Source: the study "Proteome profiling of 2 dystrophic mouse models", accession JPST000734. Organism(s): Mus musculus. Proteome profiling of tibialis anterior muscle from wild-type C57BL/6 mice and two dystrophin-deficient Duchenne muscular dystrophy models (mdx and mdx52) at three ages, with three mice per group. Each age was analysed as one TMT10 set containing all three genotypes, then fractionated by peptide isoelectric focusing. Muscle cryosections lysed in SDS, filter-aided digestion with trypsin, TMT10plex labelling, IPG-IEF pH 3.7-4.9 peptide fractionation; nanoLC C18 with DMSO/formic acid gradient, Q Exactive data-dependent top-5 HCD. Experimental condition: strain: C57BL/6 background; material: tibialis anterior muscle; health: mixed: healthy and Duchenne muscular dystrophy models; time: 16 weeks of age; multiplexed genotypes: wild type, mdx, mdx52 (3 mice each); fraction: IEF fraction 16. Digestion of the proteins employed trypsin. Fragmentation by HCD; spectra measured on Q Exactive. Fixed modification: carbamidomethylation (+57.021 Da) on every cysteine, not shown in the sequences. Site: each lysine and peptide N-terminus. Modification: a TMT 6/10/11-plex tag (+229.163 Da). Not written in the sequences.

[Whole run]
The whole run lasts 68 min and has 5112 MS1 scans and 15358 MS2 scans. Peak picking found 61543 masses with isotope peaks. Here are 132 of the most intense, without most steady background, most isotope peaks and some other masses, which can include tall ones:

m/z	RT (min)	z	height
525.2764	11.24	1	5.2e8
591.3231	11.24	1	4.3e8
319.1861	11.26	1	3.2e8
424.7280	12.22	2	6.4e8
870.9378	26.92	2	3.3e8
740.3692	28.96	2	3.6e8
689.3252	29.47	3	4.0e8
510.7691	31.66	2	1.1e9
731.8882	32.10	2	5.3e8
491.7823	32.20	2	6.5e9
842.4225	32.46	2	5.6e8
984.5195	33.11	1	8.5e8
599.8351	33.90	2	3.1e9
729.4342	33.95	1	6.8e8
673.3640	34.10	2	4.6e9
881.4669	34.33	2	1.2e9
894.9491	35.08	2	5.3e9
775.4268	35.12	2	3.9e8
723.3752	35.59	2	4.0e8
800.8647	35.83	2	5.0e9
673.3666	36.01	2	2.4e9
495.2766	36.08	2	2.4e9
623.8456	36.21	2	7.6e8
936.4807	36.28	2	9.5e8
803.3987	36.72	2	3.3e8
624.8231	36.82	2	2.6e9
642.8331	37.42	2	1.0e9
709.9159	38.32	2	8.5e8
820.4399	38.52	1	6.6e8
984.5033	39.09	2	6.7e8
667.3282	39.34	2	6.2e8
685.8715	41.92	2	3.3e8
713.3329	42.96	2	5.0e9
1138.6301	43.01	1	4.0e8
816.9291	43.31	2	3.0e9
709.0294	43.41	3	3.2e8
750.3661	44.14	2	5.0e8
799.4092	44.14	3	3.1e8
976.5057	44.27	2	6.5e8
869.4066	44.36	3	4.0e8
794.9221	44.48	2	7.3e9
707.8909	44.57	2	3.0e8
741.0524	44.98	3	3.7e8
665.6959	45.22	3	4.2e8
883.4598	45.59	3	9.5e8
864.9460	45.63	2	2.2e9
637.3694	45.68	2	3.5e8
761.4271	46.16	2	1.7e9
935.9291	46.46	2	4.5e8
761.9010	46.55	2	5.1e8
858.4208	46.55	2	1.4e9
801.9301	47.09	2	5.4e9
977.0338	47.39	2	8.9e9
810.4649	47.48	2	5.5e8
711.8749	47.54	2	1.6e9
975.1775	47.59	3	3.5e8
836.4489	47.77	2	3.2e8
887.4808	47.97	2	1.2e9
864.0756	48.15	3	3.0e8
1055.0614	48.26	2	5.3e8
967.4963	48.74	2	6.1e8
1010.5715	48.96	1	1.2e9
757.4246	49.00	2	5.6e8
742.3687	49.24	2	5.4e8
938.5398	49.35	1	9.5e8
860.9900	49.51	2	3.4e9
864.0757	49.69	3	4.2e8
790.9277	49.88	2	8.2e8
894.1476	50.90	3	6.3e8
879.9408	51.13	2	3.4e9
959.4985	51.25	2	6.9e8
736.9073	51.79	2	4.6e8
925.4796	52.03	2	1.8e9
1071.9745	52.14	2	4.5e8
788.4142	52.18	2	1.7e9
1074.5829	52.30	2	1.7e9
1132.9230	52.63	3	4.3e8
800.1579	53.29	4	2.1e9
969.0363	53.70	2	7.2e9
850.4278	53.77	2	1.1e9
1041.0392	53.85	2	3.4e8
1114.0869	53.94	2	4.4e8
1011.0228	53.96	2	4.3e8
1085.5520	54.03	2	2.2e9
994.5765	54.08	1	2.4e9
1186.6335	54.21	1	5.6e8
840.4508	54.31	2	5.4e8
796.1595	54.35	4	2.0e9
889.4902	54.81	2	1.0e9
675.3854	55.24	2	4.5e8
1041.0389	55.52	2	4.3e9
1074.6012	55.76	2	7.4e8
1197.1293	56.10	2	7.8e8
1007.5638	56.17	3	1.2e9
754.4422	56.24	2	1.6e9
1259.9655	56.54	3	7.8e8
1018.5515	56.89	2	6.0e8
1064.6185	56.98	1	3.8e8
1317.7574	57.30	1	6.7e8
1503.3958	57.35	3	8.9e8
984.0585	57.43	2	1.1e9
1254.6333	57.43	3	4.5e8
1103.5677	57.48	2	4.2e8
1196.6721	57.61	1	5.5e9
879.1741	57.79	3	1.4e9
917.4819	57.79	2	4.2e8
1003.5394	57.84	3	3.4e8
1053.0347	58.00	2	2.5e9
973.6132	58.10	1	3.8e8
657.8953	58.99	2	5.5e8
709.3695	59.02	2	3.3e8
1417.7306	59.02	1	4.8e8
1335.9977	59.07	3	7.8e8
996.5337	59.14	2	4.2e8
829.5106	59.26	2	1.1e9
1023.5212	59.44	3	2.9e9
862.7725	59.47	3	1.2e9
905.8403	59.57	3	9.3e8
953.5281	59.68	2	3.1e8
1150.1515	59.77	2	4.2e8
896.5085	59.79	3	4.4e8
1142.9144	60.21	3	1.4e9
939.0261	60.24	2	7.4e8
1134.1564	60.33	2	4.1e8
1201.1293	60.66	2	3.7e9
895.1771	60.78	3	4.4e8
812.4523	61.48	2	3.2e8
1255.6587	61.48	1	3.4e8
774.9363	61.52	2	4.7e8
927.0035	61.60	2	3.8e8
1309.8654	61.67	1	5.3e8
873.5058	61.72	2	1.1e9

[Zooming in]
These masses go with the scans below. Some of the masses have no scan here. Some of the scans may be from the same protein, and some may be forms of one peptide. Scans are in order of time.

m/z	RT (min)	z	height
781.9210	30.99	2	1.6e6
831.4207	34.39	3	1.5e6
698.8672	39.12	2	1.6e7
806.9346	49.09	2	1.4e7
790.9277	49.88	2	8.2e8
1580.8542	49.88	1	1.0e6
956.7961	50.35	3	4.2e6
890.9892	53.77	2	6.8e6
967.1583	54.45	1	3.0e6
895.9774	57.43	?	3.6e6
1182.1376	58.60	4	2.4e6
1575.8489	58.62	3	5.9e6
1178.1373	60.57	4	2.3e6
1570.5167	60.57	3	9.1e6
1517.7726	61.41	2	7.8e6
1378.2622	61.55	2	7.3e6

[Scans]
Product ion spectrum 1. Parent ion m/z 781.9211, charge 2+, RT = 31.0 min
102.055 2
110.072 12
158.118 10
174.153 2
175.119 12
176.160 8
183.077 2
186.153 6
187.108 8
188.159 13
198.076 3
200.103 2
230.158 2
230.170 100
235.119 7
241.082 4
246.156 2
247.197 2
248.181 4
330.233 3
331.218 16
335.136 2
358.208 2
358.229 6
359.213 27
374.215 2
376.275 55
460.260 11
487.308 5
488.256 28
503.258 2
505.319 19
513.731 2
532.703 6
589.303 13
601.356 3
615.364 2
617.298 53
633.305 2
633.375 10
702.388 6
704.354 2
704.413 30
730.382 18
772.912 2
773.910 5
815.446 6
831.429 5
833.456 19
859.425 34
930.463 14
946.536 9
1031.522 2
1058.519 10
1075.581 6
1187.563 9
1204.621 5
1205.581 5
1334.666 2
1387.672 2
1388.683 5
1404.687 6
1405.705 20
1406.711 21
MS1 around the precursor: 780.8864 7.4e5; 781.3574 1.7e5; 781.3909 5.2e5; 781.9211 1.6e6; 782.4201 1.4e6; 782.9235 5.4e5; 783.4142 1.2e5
Hits: {"EEEIEAQEK": 0.99}
Source protein: DnaJ homolog subfamily C member 8 (Dnajc8, Q6NZB0)
Matched peaks: 102.055 (immonium E), 200.103 (AQ internal), 230.170 (tag ion), 331.218 (a1), 359.213 (b1), 376.275 (y1), 460.260 (a2), 487.308 (y2-H2O), 488.256 (b2), 505.319 (y2), 589.303 (a3), 615.364 (y3-H2O), 617.298 (b3), 633.375 (y3), 702.388 (a4), 704.413 (y4), 730.382 (b4), 772.912 (precursor-H2O²⁺), 815.446 (y5-H2O), 831.429 (a5), 833.456 (y5), 859.425 (b5), 930.463 (b6), 946.536 (y6), 1058.519 (b7), 1075.581 (y7), 1187.563 (b8), 1204.621 (y8)

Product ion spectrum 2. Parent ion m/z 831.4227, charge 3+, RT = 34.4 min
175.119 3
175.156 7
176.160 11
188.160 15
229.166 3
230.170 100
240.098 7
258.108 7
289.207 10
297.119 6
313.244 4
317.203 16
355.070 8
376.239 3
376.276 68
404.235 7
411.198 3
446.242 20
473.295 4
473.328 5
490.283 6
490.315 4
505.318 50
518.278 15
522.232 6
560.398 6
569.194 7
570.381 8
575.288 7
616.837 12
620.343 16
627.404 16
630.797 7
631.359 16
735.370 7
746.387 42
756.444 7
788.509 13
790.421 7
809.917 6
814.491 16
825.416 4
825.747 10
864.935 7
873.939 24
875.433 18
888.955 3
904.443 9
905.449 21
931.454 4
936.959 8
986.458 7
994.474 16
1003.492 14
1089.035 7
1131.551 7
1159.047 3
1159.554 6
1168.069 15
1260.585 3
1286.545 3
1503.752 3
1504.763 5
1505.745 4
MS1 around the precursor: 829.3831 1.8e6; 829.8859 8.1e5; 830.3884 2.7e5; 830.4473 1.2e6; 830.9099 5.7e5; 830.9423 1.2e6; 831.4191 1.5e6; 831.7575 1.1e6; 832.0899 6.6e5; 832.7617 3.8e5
Hits: {"SSNLDEQQELVERDDEK": 0.99}
Source protein: Receptor-type tyrosine-protein phosphatase C (Ptprc, P06800)
Matched peaks: 230.170 (tag ion), 240.098 (EQ-H2O internal), 258.108 (EQ internal), 289.207 (a1), 317.203 (b1), 376.239 (a2), 376.276 (y1), 404.235 (b2), 446.242 (y5²⁺), 490.283 (a3), 505.318 (y2), 518.278 (b3), 616.837 (y8²⁺), 620.343 (y3), 631.359 (b4), 735.370 (y4), 746.387 (b5), 825.416 (precursor-H2O³⁺), 825.747 (precursor-NH3³⁺), 864.935 (y12-H2O²⁺), 873.939 (y12²⁺), 875.433 (b6), 931.454 (y13²⁺), 936.959 (b14²⁺), 986.458 (b7-NH3), 994.474 (b15²⁺), 1003.492 (b7), 1131.551 (b8), 1260.585 (b9)
Probably co-isolated: SEETLDEGPPK (2+, m/z 830.44): 473.328 (y2), 570.381 (y3), 575.288 (b3), 627.404 (y4), 756.444 (y5), 904.443 (b6)

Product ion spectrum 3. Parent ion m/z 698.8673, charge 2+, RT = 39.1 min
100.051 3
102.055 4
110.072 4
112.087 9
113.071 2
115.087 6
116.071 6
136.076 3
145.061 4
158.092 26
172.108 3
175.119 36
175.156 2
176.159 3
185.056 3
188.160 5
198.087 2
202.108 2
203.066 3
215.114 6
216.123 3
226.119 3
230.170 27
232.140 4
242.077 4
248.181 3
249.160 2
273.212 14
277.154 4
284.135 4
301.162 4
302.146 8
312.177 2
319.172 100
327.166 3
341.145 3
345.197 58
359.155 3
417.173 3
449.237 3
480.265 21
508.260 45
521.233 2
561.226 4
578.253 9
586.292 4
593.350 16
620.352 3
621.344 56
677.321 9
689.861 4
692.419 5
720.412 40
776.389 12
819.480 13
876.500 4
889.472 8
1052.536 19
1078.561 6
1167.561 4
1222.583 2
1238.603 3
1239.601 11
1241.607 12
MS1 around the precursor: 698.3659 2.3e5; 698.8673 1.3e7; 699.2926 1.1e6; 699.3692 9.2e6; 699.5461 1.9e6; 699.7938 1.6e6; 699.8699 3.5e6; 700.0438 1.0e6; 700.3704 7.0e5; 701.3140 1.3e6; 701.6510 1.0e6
Hits: {"DYIVVGSDSGR": 0.99}
Source protein: Splicing factor 3B subunit 3 (Sf3b3, Q921M3)
Matched peaks: 112.087 (immonium R-NH3), 136.076 (immonium Y), 145.061 (GS internal), 158.092 (y1-NH3), 175.119 (y1), 185.056 (SD-H2O internal), 203.066 (SD internal), 215.114 (y2-NH3), 230.170 (tag ion), 232.140 (y2), 249.160 (YI-CO internal), 277.154 (YI internal), 301.162 (y3-H2O), 302.146 (y3-NH3), 319.172 (y3), 345.197 (b1), 359.155 (VGSD internal), 417.173 (y4-NH3), 480.265 (a2), 508.260 (b2), 521.233 (y5), 561.226 (y6-NH3), 578.253 (y6), 593.350 (a3), 621.344 (b3), 677.321 (y7), 689.861 (precursor-H2O²⁺), 692.419 (a4), 720.412 (b4), 776.389 (y8), 819.480 (b5), 876.500 (b6), 889.472 (y9), 1052.536 (y10), 1078.561 (b8)

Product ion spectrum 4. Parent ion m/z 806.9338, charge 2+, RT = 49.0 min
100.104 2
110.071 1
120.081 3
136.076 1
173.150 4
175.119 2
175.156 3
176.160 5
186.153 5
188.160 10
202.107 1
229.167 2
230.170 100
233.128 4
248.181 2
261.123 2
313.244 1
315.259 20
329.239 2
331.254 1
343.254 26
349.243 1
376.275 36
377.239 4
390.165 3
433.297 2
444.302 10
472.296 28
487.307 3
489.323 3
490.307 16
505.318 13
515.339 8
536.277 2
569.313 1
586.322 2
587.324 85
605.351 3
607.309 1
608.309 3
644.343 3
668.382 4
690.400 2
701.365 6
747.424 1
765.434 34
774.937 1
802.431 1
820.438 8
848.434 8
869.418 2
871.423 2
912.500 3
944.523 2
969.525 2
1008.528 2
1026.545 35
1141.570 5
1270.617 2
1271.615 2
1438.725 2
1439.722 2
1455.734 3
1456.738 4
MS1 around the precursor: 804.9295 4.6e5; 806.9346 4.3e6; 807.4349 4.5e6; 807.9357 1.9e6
Hits: {"IEDM(+15.99)FNEIK": 0.50, "IEDM(+15.99)FNIEK": 0.30}
Two adjacent residues could be the other way round.
Source protein: Cilia- and flagella-associated protein 251 (Cfap251, E9Q743), if the peptide is right
Matched peaks, assuming the first: 120.081 (immonium F), 230.170 (tag ion), 315.259 (a1), 343.254 (b1), 376.275 (y1), 444.302 (a2), 472.296 (b2), 569.313 (b3-H2O), 587.324 (b3), 774.937 (precursor-CH4SO²⁺), 1026.545 (y6), 1141.570 (y7), 1270.617 (y8), 1271.615 (y8 iso1)

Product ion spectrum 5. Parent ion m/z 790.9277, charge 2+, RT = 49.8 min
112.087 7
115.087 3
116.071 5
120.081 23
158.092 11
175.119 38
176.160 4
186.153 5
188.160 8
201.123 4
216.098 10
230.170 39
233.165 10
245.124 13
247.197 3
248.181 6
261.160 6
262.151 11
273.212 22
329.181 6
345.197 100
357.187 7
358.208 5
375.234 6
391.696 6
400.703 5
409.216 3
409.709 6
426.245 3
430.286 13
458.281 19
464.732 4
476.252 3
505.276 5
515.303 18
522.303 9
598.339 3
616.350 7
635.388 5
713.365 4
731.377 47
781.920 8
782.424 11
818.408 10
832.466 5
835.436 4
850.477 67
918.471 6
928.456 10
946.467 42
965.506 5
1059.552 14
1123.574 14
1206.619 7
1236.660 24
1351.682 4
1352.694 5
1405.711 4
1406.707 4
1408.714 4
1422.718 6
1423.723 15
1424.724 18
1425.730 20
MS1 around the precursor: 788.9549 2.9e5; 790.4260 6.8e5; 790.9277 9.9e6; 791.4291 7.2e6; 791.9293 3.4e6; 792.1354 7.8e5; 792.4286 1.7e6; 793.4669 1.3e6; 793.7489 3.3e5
Hits: {"DLGTDSQIFISR": 0.99}
Source protein: Rab GDP dissociation inhibitor beta (Gdi2, Q61598)
Matched peaks: 112.087 (immonium R-NH3), 120.081 (immonium F), 158.092 (y1-NH3), 175.119 (y1), 201.123 (IS internal), 216.098 (SQ internal), 230.170 (tag ion), 233.165 (IF-CO internal), 245.124 (y2-NH3), 261.160 (IF internal), 262.151 (y2), 329.181 (SQI internal), 345.197 (b1), 358.208 (y3-NH3), 375.234 (y3), 430.286 (a2), 458.281 (b2), 476.252 (SQIF internal), 505.276 (y4-NH3), 515.303 (b3), 522.303 (y4), 598.339 (b4-H2O), 616.350 (b4), 635.388 (y5), 713.365 (b5-H2O), 731.377 (b5), 781.920 (precursor-H2O²⁺), 782.424 (precursor-H2O²⁺ iso1), 818.408 (b6), 832.466 (y7-H2O), 850.477 (y7), 918.471 (a7), 928.456 (b7-H2O), 946.467 (b7), 965.506 (y8), 1059.552 (b8), 1123.574 (y10), 1206.619 (b9), 1236.660 (y11)

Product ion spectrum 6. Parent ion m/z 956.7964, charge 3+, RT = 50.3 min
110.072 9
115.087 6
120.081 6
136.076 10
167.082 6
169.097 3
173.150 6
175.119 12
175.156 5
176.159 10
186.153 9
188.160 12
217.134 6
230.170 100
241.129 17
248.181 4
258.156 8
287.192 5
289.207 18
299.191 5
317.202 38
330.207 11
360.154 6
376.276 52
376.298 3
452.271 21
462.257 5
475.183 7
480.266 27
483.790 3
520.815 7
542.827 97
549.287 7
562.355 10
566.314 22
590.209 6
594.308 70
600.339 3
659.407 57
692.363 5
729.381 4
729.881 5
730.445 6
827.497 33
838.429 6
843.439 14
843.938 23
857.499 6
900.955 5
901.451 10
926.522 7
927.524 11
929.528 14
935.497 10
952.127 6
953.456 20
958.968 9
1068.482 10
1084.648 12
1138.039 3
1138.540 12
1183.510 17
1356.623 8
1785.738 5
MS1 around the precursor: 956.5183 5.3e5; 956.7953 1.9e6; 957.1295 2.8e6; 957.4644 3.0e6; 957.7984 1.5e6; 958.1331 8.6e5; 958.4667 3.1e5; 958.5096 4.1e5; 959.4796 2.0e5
Hits: {"SYNPFDDDVEEEDTRPAPWK": 0.99}
Source protein: Synaptosomal-associated protein 29 (Snap29, Q9ERB0)
Matched peaks: 120.081 (immonium F), 136.076 (immonium Y), 169.097 (PA internal), 230.170 (tag ion), 258.156 (TR internal), 289.207 (a1), 317.202 (b1), 330.207 (y3²⁺), 360.154 (PFD internal), 376.276 (y1), 452.271 (a2), 462.257 (b2-H2O), 475.183 (PFDD internal), 480.266 (b2), 483.790 (y6-NH3²⁺), 542.827 (y7²⁺), 562.355 (y2), 566.314 (a3), 590.209 (PFDDD internal), 594.308 (b3), 600.339 (y8²⁺), 659.407 (y3), 729.381 (y10²⁺), 729.881 (y10²⁺ iso1), 730.445 (y4), 827.497 (y5), 838.429 (b5), 843.439 (y12²⁺), 843.938 (y12²⁺ iso1), 900.955 (y13²⁺), 901.451 (y13²⁺ iso1), 953.456 (b6), 1068.482 (b7), 1084.648 (y7), 1138.039 (y17²⁺), 1183.510 (b8)

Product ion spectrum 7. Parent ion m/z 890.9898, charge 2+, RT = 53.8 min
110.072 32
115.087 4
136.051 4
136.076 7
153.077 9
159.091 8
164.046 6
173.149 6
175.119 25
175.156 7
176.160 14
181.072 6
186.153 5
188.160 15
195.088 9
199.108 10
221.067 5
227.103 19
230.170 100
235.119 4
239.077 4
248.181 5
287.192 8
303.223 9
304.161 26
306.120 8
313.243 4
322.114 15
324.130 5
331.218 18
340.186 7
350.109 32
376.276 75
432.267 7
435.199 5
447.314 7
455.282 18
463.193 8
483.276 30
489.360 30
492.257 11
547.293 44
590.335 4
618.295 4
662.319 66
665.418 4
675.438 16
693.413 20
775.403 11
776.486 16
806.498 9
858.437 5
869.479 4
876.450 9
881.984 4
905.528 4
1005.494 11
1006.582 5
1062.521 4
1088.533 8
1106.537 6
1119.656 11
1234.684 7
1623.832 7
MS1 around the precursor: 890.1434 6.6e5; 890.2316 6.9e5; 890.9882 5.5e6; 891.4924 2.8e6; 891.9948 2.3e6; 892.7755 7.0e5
Hits: {"TTDDLTETWLK": 0.99}
Source protein: Glia maturation factor gamma (Gmfg, Q9ERL7)
Matched peaks: 159.091 (immonium W), 230.170 (tag ion), 303.223 (a1), 331.218 (b1), 376.276 (y1), 432.267 (b2), 489.360 (y2), 547.293 (b3), 662.319 (b4), 675.438 (y3), 775.403 (b5), 776.486 (y4), 858.437 (b6-H2O), 876.450 (b6), 881.984 (precursor-H2O²⁺), 905.528 (y5), 1005.494 (b7), 1006.582 (y6), 1088.533 (b8-H2O), 1106.537 (b8), 1119.656 (y7), 1234.684 (y8)

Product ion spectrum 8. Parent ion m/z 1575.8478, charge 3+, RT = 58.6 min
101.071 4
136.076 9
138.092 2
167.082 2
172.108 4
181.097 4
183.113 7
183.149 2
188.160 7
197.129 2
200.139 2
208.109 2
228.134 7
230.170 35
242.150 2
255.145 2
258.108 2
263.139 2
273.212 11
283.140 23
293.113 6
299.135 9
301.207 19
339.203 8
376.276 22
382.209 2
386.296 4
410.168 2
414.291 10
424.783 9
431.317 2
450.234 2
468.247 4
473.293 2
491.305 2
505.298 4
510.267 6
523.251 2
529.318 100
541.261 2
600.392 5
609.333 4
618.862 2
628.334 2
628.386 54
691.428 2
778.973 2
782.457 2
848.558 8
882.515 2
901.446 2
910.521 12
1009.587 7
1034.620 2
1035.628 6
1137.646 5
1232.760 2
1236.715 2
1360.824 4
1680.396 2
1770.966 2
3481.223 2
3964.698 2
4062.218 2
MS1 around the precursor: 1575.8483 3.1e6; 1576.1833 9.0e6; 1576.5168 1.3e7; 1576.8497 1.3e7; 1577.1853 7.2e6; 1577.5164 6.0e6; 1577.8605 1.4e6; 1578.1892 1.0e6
Hits: {"AIDVPGQVQVYELQPSNLEAEQPLQEIM(+15.99)GAVVADKDK": 0.90}
Source protein: BAG family molecular chaperone regulator 3 (Bag3, Q9JLV1)
Matched peaks: 101.071 (immonium Q), 136.076 (immonium Y), 197.129 (VP internal), 200.139 (QV-CO internal), 228.134 (QV internal), 230.170 (tag ion), 242.150 (LQ internal), 258.108 (EQ internal), 263.139 (VY internal), 273.212 (a1), 283.140 (PGQ internal), 293.113 (YE internal), 299.135 (PSN internal), 301.207 (b1), 339.203 (LQP internal), 376.276 (y1), 382.209 (VPGQ internal), 386.296 (a2), 414.291 (b2), 424.783 (y3²⁺), 468.247 (ELQP internal), 473.293 (y2-H2O), 491.305 (y2), 510.267 (PGQVQ internal), 529.318 (b3), 541.261 (PSNLE internal), 600.392 (a4), 609.333 (PGQVQV internal), 628.386 (b4), 782.457 (b6), 848.558 (y3), 910.521 (b7), 1009.587 (b8), 1034.620 (y5), 1137.646 (b9), 1232.760 (y7), 1236.715 (b10), 1360.824 (y9)

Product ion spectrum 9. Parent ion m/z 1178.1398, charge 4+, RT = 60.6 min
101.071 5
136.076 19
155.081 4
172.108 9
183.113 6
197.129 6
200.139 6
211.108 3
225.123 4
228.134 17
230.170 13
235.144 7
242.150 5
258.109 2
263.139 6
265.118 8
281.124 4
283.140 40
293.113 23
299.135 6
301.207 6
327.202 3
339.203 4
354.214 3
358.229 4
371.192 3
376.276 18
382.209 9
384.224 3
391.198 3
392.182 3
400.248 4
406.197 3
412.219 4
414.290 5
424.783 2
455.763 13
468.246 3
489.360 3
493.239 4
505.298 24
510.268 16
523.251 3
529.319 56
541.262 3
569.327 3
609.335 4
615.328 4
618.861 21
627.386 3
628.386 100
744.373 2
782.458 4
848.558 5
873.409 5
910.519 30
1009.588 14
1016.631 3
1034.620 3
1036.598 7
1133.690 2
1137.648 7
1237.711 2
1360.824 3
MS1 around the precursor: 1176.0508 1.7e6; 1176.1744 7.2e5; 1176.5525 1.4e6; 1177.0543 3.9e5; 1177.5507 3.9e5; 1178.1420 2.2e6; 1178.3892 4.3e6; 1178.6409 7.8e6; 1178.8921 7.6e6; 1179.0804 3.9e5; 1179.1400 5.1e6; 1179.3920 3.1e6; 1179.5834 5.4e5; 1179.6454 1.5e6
Against scan 8, the neutral mass is about 15.99 Da lighter. Shared peaks include scan 8's b7, b8, b9, y1, y3, y3²⁺, y5 and y9.
Hits: {"AIDVPGQVQVYELQPSNLEAEQPLQEIMGAVVADKDK": 0.90}
Source protein: BAG family molecular chaperone regulator 3 (Bag3, Q9JLV1)
Matched peaks: 101.071 (immonium Q), 136.076 (immonium Y), 155.081 (PG internal), 197.129 (VP internal), 200.139 (QV-CO internal), 228.134 (QV internal), 230.170 (tag ion), 235.144 (VY-CO internal), 242.150 (LQ internal), 258.109 (EQ internal), 263.139 (VY internal), 265.118 (YE-CO internal), 281.124 (PSN-H2O internal), 283.140 (PGQ internal), 293.113 (YE internal), 299.135 (PSN internal), 301.207 (b1), 327.202 (VQV internal), 339.203 (LQP internal), 371.192 (ELQ internal), 376.276 (y1), 382.209 (VPGQ internal), 391.198 (QVY internal), 392.182 (VYE internal), 406.197 (YEL internal), 412.219 (PSNL internal), 414.290 (b2), 424.783 (y3²⁺), 468.246 (ELQP internal), 510.268 (PGQVQ internal), 529.319 (b3), 541.262 (PSNLE internal), 609.335 (PGQVQV internal), 628.386 (b4), 782.458 (b6), 848.558 (y3), 910.519 (b7), 1009.588 (b8), 1034.620 (y5), 1036.598 (y15²⁺), 1133.690 (y6), 1137.648 (b9), 1360.824 (y9)

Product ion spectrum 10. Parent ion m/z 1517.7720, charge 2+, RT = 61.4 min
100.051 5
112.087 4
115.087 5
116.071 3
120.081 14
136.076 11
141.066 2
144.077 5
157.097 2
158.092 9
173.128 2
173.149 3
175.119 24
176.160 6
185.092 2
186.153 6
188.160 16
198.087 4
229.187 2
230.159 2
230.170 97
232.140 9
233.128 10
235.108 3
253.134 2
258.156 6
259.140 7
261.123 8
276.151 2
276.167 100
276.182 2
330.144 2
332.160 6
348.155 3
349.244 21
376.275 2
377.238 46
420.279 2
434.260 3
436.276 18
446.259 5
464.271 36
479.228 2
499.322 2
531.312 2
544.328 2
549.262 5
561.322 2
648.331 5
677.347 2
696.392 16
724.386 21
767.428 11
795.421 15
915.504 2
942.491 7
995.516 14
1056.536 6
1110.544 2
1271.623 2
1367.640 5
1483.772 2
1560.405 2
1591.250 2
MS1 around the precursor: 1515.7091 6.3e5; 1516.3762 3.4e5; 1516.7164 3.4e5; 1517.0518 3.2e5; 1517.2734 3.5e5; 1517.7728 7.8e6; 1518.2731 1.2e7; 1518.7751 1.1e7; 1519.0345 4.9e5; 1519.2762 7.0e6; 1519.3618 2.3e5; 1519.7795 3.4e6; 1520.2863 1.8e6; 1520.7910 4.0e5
Hits: {"FSPYAFNGGTVLAIAGEDFSIVASDTR": 0.99}
Source protein: Proteasome subunit beta type-1 (Psmb1, O09061)
Matched peaks: 112.087 (immonium R-NH3), 120.081 (immonium F), 136.076 (immonium Y), 157.097 (SP-CO internal), 158.092 (y1-NH3), 175.119 (y1), 185.092 (SP internal), 230.170 (tag ion), 233.128 (PY-CO internal), 235.108 (YA internal), 258.156 (y2-H2O), 259.140 (y2-NH3), 261.123 (PY internal), 276.167 (y2), 330.144 (SPY-H2O internal), 332.160 (PYA internal), 348.155 (SPY internal), 349.244 (a1), 377.238 (b1), 436.276 (a2), 446.259 (b2-H2O), 464.271 (b2), 479.228 (PYAF internal), 549.262 (y5), 561.322 (b3), 648.331 (y6), 696.392 (a4), 724.386 (b4), 767.428 (a5), 795.421 (b5), 942.491 (b6), 995.516 (y9), 1056.536 (b7), 1110.544 (y10), 1271.623 (b10), 1367.640 (y13), 1483.772 (b12)

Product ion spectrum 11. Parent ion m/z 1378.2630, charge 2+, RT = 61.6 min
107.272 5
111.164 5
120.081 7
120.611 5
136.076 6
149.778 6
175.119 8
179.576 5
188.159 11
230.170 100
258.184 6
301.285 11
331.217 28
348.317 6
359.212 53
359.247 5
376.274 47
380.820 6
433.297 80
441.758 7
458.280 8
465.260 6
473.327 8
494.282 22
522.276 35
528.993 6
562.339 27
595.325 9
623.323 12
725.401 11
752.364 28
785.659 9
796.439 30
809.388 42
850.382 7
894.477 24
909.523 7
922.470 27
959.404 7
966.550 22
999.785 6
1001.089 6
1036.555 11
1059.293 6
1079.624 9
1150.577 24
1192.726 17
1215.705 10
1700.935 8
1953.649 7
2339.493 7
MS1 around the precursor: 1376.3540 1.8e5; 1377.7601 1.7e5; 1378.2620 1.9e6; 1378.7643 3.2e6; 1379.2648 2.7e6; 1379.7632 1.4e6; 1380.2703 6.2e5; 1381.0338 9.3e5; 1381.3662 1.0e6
Hits: {"EYTEGLLDNVTVLIGIAYEGK": 0.99}
Source protein: 3'(2'),5'-bisphosphate nucleotidase 1 (Bpnt1, A0A1B0GRV0)
Matched peaks: 136.076 (immonium Y), 230.170 (tag ion), 331.217 (a1), 359.212 (b1), 359.247 (y1-NH3), 376.274 (y1), 433.297 (y2), 494.282 (a2), 522.276 (b2), 562.339 (y3), 595.325 (a3), 623.323 (b3), 725.401 (y4), 752.364 (b4), 796.439 (y5), 809.388 (b5), 894.477 (a6), 909.523 (y6), 922.470 (b6), 966.550 (y7), 1079.624 (y8), 1150.577 (b8)

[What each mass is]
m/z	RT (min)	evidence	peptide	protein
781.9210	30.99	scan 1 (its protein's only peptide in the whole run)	EEEIEAQEK	Dnajc8 (rests on one peptide)
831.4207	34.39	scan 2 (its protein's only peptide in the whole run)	SSNLDEQQELVERDDEK	Ptprc (rests on one peptide)
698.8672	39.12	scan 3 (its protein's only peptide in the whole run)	DYIVVGSDSGR	Sf3b3 (rests on one peptide)
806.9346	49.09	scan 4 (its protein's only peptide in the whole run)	IEDM(+15.99)FNEIK (only a guess)	Cfap251, if the peptide is right (rests on one peptide)
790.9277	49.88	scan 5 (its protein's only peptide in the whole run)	DLGTDSQIFISR	Gdi2 (rests on one peptide)
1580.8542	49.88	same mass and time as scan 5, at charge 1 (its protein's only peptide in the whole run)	DLGTDSQIFISR	Gdi2 (rests on one peptide)
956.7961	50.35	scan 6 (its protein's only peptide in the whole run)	SYNPFDDDVEEEDTRPAPWK	Snap29 (rests on one peptide)
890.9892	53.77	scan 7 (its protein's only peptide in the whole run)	TTDDLTETWLK	Gmfg (rests on one peptide)
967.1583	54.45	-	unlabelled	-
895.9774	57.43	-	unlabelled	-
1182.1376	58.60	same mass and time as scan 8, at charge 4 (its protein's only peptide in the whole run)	AIDVPGQVQVYELQPSNLEAEQPLQEIM(+15.99)GAVVADKDK	Bag3 (rests on one peptide)
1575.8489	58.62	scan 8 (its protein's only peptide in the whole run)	AIDVPGQVQVYELQPSNLEAEQPLQEIM(+15.99)GAVVADKDK	Bag3 (rests on one peptide)
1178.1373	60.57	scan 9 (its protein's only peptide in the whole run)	AIDVPGQVQVYELQPSNLEAEQPLQEIMGAVVADKDK	Bag3 (rests on one peptide)
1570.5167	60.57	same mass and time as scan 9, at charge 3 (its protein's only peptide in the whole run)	AIDVPGQVQVYELQPSNLEAEQPLQEIMGAVVADKDK	Bag3 (rests on one peptide)
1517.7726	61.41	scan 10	FSPYAFNGGTVLAIAGEDFSIVASDTR	Psmb1
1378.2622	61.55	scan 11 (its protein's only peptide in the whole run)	EYTEGLLDNVTVLIGIAYEGK	Bpnt1 (rests on one peptide)